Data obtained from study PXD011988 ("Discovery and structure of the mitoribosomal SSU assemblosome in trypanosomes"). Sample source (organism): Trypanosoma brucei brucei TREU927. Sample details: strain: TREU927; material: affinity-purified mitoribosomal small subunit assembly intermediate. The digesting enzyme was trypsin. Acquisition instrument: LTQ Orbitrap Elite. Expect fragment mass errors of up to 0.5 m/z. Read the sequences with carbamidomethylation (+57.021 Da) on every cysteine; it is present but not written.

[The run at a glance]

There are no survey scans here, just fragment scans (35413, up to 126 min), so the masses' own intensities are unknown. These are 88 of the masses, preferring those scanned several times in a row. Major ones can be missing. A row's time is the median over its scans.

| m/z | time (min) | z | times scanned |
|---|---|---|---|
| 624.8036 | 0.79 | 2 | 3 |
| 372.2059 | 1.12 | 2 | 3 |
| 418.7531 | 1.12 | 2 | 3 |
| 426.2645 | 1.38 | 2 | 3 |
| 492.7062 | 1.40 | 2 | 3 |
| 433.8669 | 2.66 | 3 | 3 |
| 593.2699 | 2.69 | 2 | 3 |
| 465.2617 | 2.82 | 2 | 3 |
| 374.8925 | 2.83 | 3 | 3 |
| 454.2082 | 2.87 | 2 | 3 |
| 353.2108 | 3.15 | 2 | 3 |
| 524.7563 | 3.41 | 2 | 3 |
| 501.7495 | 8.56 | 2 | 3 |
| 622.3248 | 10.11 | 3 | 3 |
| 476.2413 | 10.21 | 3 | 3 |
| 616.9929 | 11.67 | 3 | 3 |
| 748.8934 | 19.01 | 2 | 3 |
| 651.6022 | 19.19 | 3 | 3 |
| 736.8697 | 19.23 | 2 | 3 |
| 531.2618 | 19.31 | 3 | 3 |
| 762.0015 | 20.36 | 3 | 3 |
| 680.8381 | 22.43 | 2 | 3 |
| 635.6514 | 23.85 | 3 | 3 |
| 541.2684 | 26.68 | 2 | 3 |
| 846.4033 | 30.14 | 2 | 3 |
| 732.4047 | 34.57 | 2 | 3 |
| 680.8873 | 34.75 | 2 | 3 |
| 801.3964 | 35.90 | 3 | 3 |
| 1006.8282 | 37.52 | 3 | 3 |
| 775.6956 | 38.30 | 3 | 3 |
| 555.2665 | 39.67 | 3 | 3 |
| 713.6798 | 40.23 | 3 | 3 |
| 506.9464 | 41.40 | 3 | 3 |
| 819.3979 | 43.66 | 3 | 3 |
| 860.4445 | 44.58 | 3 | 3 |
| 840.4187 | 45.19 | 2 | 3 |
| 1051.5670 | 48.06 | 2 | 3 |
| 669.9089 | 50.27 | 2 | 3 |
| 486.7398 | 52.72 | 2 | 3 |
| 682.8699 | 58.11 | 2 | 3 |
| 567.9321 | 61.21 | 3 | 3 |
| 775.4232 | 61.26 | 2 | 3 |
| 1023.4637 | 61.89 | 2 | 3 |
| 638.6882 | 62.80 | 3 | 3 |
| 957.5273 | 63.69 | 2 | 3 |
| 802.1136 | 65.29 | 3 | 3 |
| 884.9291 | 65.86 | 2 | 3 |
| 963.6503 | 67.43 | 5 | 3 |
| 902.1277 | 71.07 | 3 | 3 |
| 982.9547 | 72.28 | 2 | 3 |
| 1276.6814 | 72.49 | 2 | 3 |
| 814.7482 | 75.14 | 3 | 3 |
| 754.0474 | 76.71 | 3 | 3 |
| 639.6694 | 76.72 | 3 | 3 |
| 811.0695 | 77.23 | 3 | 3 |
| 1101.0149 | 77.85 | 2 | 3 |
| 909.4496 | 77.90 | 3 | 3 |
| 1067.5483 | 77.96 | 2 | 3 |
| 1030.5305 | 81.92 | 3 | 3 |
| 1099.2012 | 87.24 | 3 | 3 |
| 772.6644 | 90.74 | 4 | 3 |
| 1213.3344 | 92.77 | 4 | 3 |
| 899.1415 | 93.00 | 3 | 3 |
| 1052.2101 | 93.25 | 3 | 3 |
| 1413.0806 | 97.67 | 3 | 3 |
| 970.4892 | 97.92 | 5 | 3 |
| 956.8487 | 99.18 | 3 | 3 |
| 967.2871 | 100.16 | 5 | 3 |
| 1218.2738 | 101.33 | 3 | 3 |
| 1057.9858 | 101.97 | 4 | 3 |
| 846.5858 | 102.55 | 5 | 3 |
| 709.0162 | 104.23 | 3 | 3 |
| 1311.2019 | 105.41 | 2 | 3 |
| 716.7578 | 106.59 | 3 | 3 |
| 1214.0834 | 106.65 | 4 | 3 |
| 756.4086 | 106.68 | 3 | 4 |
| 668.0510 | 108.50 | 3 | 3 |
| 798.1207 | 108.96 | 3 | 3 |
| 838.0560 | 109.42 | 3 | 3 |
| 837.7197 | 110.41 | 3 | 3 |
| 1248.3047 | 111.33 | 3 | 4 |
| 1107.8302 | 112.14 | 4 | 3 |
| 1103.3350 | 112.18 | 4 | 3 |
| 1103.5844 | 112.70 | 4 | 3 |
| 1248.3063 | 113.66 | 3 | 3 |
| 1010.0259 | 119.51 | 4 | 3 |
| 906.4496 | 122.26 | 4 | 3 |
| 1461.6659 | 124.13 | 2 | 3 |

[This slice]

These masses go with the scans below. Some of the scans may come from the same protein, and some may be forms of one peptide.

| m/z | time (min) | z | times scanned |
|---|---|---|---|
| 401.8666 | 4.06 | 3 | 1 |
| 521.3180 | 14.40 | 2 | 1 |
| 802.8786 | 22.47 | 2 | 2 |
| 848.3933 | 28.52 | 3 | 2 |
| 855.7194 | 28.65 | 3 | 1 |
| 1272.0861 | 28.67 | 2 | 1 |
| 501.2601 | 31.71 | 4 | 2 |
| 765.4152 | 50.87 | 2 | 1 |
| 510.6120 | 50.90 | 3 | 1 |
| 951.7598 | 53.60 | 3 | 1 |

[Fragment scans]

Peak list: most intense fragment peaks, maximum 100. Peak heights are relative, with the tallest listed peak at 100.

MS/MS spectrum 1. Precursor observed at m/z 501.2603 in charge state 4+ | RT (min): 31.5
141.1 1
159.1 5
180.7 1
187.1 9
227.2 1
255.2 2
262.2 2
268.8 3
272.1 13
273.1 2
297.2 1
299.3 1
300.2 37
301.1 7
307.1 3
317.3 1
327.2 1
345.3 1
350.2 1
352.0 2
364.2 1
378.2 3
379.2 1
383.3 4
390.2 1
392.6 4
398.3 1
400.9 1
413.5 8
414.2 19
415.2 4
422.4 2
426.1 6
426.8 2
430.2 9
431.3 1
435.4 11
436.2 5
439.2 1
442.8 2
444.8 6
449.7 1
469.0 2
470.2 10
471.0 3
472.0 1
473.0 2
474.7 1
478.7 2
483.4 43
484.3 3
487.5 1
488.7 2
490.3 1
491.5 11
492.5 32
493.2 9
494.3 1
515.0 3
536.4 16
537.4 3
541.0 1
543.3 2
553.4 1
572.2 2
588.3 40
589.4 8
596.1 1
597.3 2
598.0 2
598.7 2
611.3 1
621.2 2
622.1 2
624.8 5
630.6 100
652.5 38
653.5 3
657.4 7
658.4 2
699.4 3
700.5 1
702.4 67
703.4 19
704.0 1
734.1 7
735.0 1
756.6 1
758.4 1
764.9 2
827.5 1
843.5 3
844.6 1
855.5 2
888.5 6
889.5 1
Labelled peaks: no assignments
Plausible peptides: no reliable match

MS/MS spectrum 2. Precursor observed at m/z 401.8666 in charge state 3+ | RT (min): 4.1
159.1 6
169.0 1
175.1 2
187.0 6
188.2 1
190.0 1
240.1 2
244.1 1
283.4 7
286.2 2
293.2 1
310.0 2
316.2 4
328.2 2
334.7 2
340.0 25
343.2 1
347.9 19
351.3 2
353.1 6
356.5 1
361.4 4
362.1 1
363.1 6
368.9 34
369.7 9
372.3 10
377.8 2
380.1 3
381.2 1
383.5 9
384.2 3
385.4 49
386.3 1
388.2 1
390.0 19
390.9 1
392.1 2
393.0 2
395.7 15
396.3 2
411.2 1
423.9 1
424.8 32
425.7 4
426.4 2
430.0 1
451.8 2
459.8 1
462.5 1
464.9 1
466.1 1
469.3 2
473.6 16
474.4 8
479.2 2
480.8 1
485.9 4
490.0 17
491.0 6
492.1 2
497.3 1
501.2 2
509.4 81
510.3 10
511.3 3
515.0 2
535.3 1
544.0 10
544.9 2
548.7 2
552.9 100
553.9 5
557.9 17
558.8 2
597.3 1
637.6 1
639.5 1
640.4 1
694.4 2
Labelled peaks:
175.1	y1 +R
694.4	y5
347.9	y5(2+)
473.6	y7(2+) +HD
509.4	y8(2+) +A
340.0	y8(3+)
552.9	y9(2+) +S
368.9	y9(3+)
544.0	y9-H2O(2+)
Plausible peptides:
- VSAHDESFRR - very high

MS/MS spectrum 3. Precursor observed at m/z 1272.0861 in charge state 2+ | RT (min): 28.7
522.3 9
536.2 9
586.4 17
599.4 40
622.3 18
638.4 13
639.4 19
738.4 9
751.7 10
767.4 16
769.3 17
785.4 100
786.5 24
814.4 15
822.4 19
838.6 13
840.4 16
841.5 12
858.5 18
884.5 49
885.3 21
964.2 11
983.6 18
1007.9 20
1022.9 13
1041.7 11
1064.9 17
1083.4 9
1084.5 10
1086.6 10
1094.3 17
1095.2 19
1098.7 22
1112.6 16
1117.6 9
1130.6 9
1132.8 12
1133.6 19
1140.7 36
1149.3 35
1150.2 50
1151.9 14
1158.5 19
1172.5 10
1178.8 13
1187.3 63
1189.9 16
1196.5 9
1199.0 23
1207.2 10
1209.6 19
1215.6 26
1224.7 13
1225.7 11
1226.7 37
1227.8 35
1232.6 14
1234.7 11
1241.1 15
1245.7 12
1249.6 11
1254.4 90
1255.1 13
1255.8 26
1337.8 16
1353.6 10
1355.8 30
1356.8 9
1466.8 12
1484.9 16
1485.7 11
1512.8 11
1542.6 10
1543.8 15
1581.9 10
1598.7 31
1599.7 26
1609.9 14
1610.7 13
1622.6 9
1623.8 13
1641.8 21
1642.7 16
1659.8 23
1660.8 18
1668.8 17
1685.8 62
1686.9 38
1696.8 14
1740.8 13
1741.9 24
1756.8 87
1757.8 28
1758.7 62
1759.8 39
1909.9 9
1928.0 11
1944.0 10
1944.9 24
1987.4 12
Labelled peaks:
599.4	y5
785.4	y6 +W
884.5	y7 +V
983.6	y8 +V
1112.6	y9 +E
1226.7	y10 +N
1355.8	y11 +E
1484.9	y12 +E
1598.7	y13 +N
1685.8	y14 +S
1756.8	y15 +A
1187.3	y23(2+)
1215.6	y24(2+) +G
858.5	b11
1659.8	b18
1758.7	b19 +V
1944.9	b20 +W
767.4	y6-H2O
1209.6	y10-NH3
1668.8	y14-NH3
769.3	b10-H2O
840.4	b11-H2O
1542.6	b17-H2O
1641.8	b18-H2O
1740.8	b19-H2O
1741.9	b19-NH3
1928.0	b20-NH3
786.5	y6+i
885.3	y7+i
1227.8	y10+i
1356.8	y11+i
1485.7	y12+i
1599.7	y13+i
1660.8	b18+i
1686.9	y14+i
1757.8	y15+i
1759.8	b19+i
Plausible peptides:
- IGGGAGSGTEASNEENEVVWTHDVK - very high

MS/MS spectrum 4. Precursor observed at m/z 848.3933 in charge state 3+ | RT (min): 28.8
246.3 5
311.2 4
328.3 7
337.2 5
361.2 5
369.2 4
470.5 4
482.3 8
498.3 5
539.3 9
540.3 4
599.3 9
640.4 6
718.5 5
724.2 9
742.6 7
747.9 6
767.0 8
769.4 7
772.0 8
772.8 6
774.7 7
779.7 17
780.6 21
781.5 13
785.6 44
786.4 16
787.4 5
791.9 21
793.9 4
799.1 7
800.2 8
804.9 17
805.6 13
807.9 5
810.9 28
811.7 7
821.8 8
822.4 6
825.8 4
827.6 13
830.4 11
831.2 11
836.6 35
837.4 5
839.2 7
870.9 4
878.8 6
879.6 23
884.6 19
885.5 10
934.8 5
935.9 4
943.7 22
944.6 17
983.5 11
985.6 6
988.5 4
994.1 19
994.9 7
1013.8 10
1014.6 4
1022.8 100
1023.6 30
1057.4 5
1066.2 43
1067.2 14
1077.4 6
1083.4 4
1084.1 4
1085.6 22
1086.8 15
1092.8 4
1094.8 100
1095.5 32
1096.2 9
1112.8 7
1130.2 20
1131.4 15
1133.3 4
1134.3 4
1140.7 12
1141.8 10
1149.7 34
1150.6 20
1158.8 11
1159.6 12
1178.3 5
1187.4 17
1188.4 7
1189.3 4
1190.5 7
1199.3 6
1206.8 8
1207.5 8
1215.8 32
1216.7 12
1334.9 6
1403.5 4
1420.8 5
Same neutral mass as scan 3, in a different charge state and at about the same time. The peaks in common include scan 3's y5, y6, y7, y8, y23(2+) and y24(2+).
Labelled peaks:
246.3	y2 +VK
361.2	y3 +D
498.3	y4 +H
599.3	y5 +T
785.6	y6 +W
884.6	y7 +V
983.5	y8 +V
878.8	y15(2+)
943.7	y16(2+) +E
994.1	y17(2+) +T
1022.8	y18(2+) +G
1066.2	y19(2+) +S
1094.8	y20(2+) +G
1130.2	y21(2+) +A
1158.8	y22(2+) +G
1187.4	y23(2+) +G
791.9	y23(3+)
1215.8	y24(2+) +G
810.9	y24(3+)
780.6	b17(2+)
1149.7	b23(2+)
1199.3	b24(2+) +V
1095.5	y9-NH3
1085.6	y20-H2O(2+)
482.3	b7-H2O
539.3	b8-H2O
640.4	b9-H2O
769.4	b10-H2O
772.0	b17-H2O(2+)
1140.7	b23-H2O(2+)
830.4	b18(2+) or a11
540.3	b8-H2O+i
786.4	y6+i
885.5	y7+i
Plausible peptides:
- IGGGAGSGTEASNEENEVVWTHDVK - very high

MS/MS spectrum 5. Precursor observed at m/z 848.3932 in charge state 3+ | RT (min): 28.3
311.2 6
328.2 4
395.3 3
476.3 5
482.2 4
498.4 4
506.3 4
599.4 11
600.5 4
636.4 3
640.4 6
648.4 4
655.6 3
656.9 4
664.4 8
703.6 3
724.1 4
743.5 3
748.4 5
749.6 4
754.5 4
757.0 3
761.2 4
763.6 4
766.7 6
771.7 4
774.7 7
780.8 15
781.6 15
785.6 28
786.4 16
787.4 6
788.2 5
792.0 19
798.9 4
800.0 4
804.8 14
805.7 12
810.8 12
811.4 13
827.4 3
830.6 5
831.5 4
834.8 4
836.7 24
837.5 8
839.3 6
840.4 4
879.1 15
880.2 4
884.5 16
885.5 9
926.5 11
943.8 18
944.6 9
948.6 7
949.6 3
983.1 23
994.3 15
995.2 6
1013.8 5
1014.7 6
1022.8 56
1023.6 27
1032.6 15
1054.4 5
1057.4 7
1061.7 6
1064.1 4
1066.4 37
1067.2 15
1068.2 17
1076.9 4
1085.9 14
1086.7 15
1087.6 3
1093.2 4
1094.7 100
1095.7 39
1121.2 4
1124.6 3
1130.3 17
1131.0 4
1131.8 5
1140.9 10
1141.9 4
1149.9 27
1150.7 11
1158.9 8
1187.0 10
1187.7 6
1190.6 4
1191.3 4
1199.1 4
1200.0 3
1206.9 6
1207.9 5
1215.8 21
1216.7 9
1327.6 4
Same neutral mass as scan 3, in a different charge state and at about the same time. The peaks in common include that scan's y5, y6, y7, y23(2+) and y24(2+).
Labelled peaks:
498.4	y4
599.4	y5 +T
785.6	y6 +W
884.5	y7 +V
800.0	y13(2+)
879.1	y15(2+) +AS
943.8	y16(2+) +E
994.3	y17(2+) +T
1022.8	y18(2+) +G
1066.4	y19(2+) +S
1094.7	y20(2+) +G
1130.3	y21(2+) +A
1158.9	y22(2+) +G
1187.0	y23(2+) +G
792.0	y23(3+)
1215.8	y24(2+) +G
810.8	y24(3+)
780.8	b17(2+)
1199.1	b24(2+)
1149.9	b23(2+) or y22-H2O(2+)
600.5	y5+i
786.4	y6+i
885.5	y7+i
Plausible peptides:
- IGGGAGSGTEASNEENEVVWTHDVK - very high

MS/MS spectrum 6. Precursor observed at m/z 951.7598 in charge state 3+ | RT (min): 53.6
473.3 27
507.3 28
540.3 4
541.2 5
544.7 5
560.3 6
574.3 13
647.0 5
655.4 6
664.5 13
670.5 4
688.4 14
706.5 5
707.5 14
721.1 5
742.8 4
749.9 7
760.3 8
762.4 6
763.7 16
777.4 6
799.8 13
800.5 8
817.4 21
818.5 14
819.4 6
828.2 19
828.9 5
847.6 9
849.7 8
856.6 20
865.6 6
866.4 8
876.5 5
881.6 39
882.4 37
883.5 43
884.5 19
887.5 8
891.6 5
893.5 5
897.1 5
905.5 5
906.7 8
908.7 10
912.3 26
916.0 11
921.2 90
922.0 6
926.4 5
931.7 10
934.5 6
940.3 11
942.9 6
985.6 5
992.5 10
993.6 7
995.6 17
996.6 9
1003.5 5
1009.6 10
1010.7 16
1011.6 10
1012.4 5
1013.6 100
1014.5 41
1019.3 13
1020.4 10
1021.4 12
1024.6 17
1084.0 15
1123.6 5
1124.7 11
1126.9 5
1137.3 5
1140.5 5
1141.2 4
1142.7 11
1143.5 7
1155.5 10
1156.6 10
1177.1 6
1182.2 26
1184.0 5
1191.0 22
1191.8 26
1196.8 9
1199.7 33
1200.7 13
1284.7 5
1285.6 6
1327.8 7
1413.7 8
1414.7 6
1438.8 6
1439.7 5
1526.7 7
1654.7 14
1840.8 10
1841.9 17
Labelled peaks:
473.3	y4
574.3	y5 +T
688.4	y6 +N
817.4	y7 +E
1013.6	y9 +PV
507.3	y9(2+)
1142.7	y10 +E
1199.7	y11 +G
1327.8	y12 +Q
664.5	y12(2+)
721.1	y13(2+) +L
1024.6	b8
1155.5	b9 +M
1284.7	b10 +E
1413.7	b11 +E
707.5	b11(2+)
1526.7	b12 +L
1654.7	b13 +Q
828.2	b13(2+)
856.6	b14(2+) +G
1840.8	b15 +E
921.2	b15(2+)
1019.3	b17(2+) +PV
1140.5	b19(2+) +EN
1191.0	b20(2+) +T
800.5	y7-NH3
995.6	y9-H2O
655.4	y12-H2O(2+)
906.7	y16-H2O(2+)
847.6	b14-H2O(2+)
1182.2	b20-H2O(2+)
818.5	y7+i
996.6	y9-H2O+i
1014.5	y9+i
1143.5	y10+i
1200.7	y11+i
1414.7	b11+i
Plausible peptides:
- YSEEMREVMEELQGEPVENTPSNR - very high

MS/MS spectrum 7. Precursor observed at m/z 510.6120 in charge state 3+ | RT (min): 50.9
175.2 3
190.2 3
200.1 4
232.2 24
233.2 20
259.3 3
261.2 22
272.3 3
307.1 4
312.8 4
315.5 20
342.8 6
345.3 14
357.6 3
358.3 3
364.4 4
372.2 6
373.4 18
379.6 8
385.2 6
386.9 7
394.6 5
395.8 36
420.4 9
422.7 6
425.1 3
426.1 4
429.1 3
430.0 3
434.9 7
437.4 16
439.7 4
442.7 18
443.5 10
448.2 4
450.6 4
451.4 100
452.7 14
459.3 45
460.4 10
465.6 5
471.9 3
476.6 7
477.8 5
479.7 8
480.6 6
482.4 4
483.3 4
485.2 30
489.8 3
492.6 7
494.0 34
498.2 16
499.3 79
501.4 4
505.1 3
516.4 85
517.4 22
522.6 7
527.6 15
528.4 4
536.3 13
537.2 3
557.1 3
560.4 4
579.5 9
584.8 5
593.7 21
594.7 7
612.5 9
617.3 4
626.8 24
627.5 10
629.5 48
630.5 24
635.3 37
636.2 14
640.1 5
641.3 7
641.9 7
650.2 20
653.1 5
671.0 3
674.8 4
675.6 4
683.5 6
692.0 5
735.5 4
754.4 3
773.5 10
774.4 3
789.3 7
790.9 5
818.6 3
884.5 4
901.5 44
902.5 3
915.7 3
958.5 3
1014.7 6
Labelled peaks:
175.2	y1 +R
232.2	y2 +G
345.3	y3 +L
459.3	y4 +N
516.4	y5 +G
629.5	y6 +L
315.5	y6(2+)
452.7	y8(2+) +FQ
635.3	y11(2+) +IHD
692.0	y12(2+) +L
261.2	b2 +FL
773.5	b6
901.5	b7 +Q
451.4	b7(2+)
536.3	b9(2+) +LG
593.7	b10(2+) +N
650.2	b11(2+) +L
612.5	y6-NH3
527.6	b9-H2O(2+)
460.4	y4+i
517.4	y5+i
630.5	y6+i
774.4	b6+i
902.5	b7+i
Plausible peptides:
- FLIHDFQLGNLGR - very high

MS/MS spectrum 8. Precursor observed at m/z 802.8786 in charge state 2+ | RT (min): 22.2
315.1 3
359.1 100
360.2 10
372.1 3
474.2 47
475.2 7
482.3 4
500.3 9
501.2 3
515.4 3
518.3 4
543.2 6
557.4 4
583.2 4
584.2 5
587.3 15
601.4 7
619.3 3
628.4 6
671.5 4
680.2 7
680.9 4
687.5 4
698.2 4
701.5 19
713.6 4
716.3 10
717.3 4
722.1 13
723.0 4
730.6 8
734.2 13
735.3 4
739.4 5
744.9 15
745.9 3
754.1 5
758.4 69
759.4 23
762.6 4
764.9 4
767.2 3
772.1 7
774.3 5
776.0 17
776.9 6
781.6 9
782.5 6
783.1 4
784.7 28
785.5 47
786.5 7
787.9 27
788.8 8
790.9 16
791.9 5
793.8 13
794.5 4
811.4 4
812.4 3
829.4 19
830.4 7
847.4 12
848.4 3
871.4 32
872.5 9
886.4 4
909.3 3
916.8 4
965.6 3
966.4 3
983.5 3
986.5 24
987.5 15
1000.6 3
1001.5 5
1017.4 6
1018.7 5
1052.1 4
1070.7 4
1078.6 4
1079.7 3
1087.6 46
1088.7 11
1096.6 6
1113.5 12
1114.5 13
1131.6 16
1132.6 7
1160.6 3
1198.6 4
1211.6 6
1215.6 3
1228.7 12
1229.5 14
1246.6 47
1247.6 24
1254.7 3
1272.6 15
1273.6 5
Labelled peaks:
359.1	y3 +PSR
474.2	y4 +D
587.3	y5 +L
701.5	y6 +N
758.4	y7 +G
871.4	y8 +L
986.5	y9 +D
1087.6	y10 +T
1215.6	y11 +Q
1272.6	y12 +G
518.3	b6
619.3	b7 +T
734.2	b8 +D
847.4	b9 +L
1131.6	b12 +GNL
1246.6	b13 +D
1198.6	y11-NH3
1254.7	y12-H2O
315.1	b4-H2O
372.1	b5-H2O
500.3	b6-H2O
601.4	b7-H2O
716.3	b8-H2O
829.4	b9-H2O
886.4	b10-H2O
1001.5	b11-NH3
1113.5	b12-H2O
1114.5	b12-NH3
1228.7	b13-H2O
1229.5	b13-NH3
793.8	p-H2O(2+)
360.2	y3+i
475.2	y4+i
735.3	b8+i
759.4	y7+i
848.4	b9+i
872.5	y8+i
987.5	y9+i
1088.7	y10+i
1132.6	b12+i
1247.6	b13+i
1273.6	y12+i
Plausible peptides:
- SGTSGQTDLGNLDPSR - very high

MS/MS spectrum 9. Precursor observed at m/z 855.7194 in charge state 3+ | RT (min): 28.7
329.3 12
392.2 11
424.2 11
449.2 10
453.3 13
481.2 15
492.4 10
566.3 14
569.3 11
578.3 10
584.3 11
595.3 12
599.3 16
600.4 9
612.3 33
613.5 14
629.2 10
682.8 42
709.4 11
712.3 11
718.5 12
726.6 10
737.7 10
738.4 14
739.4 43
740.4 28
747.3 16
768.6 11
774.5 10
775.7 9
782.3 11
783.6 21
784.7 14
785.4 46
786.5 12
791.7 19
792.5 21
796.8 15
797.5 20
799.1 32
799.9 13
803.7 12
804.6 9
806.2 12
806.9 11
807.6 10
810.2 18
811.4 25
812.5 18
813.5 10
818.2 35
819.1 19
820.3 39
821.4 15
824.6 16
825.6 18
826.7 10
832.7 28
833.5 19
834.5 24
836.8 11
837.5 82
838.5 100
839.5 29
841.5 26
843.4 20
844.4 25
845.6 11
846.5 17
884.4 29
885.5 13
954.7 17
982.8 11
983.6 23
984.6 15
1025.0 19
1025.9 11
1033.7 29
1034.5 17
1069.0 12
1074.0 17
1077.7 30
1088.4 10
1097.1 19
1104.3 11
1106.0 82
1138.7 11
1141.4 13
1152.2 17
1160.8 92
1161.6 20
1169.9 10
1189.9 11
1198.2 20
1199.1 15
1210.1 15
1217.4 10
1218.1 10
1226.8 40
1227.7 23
Compared with scan 4, the neutral mass is about 21.98 Da heavier. The peaks in common include that scan's y5, y6, y7 and y8. Moved by the same mass, divided by the ion's charge: that scan's b23(2+) to 1160.8, b24(2+) to 1210.1, y16(2+) to 954.7, y18(2+) to 1033.7, y22(2+) to 1169.9.
Labelled peaks:
599.3	y5
785.4	y6 +W
884.4	y7 +V
983.6	y8 +V
843.4	y14(2+)
954.7	y16(2+) +E[Cation:Na]A
1033.7	y18(2+) +GT
1169.9	y22(2+)
1198.2	y23(2+) +G
799.1	y23(3+)
818.2	y24(3+) +G
841.5	b18(2+)
1160.8	b23(2+)
1210.1	b24(2+) +V
1226.8	y10 or y24(2+)
786.5	y6+i
885.5	y7+i
984.6	y8+i
Plausible peptides:
- IGGGAGSGTEASNEENEVVWTHDVK with a sodium ion in place of a proton (+21.982 Da) (unlocalised) - high

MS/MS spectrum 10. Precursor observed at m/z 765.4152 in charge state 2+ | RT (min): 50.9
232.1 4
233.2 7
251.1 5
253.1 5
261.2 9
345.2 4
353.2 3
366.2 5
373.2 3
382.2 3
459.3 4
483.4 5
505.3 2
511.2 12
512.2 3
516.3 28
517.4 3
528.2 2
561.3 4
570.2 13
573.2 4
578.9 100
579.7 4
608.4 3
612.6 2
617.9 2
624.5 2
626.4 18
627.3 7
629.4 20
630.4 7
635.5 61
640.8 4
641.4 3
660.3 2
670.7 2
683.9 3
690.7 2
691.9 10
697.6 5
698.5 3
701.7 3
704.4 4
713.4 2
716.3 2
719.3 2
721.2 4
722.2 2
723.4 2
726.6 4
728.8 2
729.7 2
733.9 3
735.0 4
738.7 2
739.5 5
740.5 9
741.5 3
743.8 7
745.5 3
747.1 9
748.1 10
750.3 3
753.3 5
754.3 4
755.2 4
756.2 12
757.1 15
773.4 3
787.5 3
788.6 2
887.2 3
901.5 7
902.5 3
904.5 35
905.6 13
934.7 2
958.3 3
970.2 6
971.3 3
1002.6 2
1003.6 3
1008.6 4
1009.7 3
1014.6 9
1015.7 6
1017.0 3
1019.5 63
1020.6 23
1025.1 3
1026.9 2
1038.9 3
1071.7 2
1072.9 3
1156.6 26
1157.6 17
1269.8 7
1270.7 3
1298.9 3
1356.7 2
Same neutral mass as scan 7, at another charge and at about the same time. Recurring here: scan 7's b7, y2, y3, y4, y5, y6, y11(2+) and y12(2+).
Labelled peaks:
232.1	y2 +GR
345.2	y3 +L
459.3	y4 +N
516.3	y5 +G
629.4	y6 +L
904.5	y8 +FQ
1019.5	y9 +D
1156.6	y10 +H
578.9	y10(2+)
635.5	y11(2+) +I
691.9	y12(2+) +L
261.2	b2 +FL
511.2	b4 +IH
626.4	b5 +D
773.4	b6 +F
901.5	b7 +Q
1014.6	b8 +L
1071.7	b9 +G
608.4	b5-H2O
233.2	a2
483.4	a4
745.5	a6
756.2	p-H2O(2+)
512.2	b4+i
517.4	y5+i
627.3	b5+i
630.4	y6+i
902.5	b7+i
905.6	y8+i
1015.7	b8+i
1020.6	y9+i
1157.6	y10+i
Plausible peptides:
- FLIHDFQLGNLGR - very high

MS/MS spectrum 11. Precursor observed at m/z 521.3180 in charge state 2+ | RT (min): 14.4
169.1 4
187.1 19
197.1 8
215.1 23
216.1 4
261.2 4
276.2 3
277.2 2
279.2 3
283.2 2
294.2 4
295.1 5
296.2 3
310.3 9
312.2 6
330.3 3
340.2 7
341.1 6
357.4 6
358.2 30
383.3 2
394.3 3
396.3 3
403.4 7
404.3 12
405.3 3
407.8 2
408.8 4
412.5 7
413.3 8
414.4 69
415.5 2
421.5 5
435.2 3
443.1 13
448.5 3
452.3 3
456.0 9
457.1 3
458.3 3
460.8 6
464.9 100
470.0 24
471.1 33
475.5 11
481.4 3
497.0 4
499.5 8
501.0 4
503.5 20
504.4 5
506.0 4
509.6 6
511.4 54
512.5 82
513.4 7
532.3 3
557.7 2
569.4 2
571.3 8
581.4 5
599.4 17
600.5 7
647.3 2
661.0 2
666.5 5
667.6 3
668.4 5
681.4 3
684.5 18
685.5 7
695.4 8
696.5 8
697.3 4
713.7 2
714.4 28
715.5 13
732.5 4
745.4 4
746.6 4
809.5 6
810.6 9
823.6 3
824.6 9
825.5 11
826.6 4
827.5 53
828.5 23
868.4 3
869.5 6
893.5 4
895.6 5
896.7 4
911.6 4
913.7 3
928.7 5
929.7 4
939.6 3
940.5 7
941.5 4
Labelled peaks:
261.2	y2 +NK
358.2	y3 +P
471.1	y4 +L
599.4	y5 +K
714.4	y6 +D
827.5	y7 +L
414.4	y7(2+)
464.9	y8(2+) +T
215.1	b2 +IT
443.1	b4 +LD
571.3	b5 +K
684.5	b6 +L
895.6	b8 +PN
340.2	y3-H2O
911.6	y8-NH3
197.1	b2-H2O
310.3	b3-H2O
666.5	b6-H2O
187.1	a2
512.5	p-H2O(2+)
600.5	y5+i
685.5	b6+i
715.5	y6+i
828.5	y7+i
Plausible peptides:
- ITLDKLPNK - very high

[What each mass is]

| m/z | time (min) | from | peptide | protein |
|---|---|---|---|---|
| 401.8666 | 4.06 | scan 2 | VSAHDESFRR | GTP-binding protein, putative (Q38E75) |
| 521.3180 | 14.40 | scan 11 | ITLDKLPNK | GTP-binding protein, putative (Q38E75) |
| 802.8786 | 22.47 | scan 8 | SGTSGQTDLGNLDPSR | GTP-binding protein, putative (Q38E75) |
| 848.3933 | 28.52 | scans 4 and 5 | IGGGAGSGTEASNEENEVVWTHDVK | GTP-binding protein, putative (Q38E75) |
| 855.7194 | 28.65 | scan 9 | IGGGAGSGTEASNEENEVVWTHDVK + a sodium ion in place of a proton (+21.982 Da) (site open) | GTP-binding protein, putative (Q38E75) |
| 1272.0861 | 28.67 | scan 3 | IGGGAGSGTEASNEENEVVWTHDVK | GTP-binding protein, putative (Q38E75) |
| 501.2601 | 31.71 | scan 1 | unknown | - |
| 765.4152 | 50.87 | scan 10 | FLIHDFQLGNLGR | GTP-binding protein, putative (Q38E75) |
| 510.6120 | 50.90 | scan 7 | FLIHDFQLGNLGR | GTP-binding protein, putative (Q38E75) |
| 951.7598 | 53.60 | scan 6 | YSEEMREVMEELQGEPVENTPSNR | GTP-binding protein, putative (Q38E75) |

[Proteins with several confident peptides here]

- Scans 2, 3, 4, 5, 6, 7, 8, 9, 10 and 11: 6 peptides of GTP-binding protein, putative (Tb09.211.0810, Q38E75). These scans cover residues 307-322, 326-347, 360-384, 392-415 and 434-443 of its 451 residues.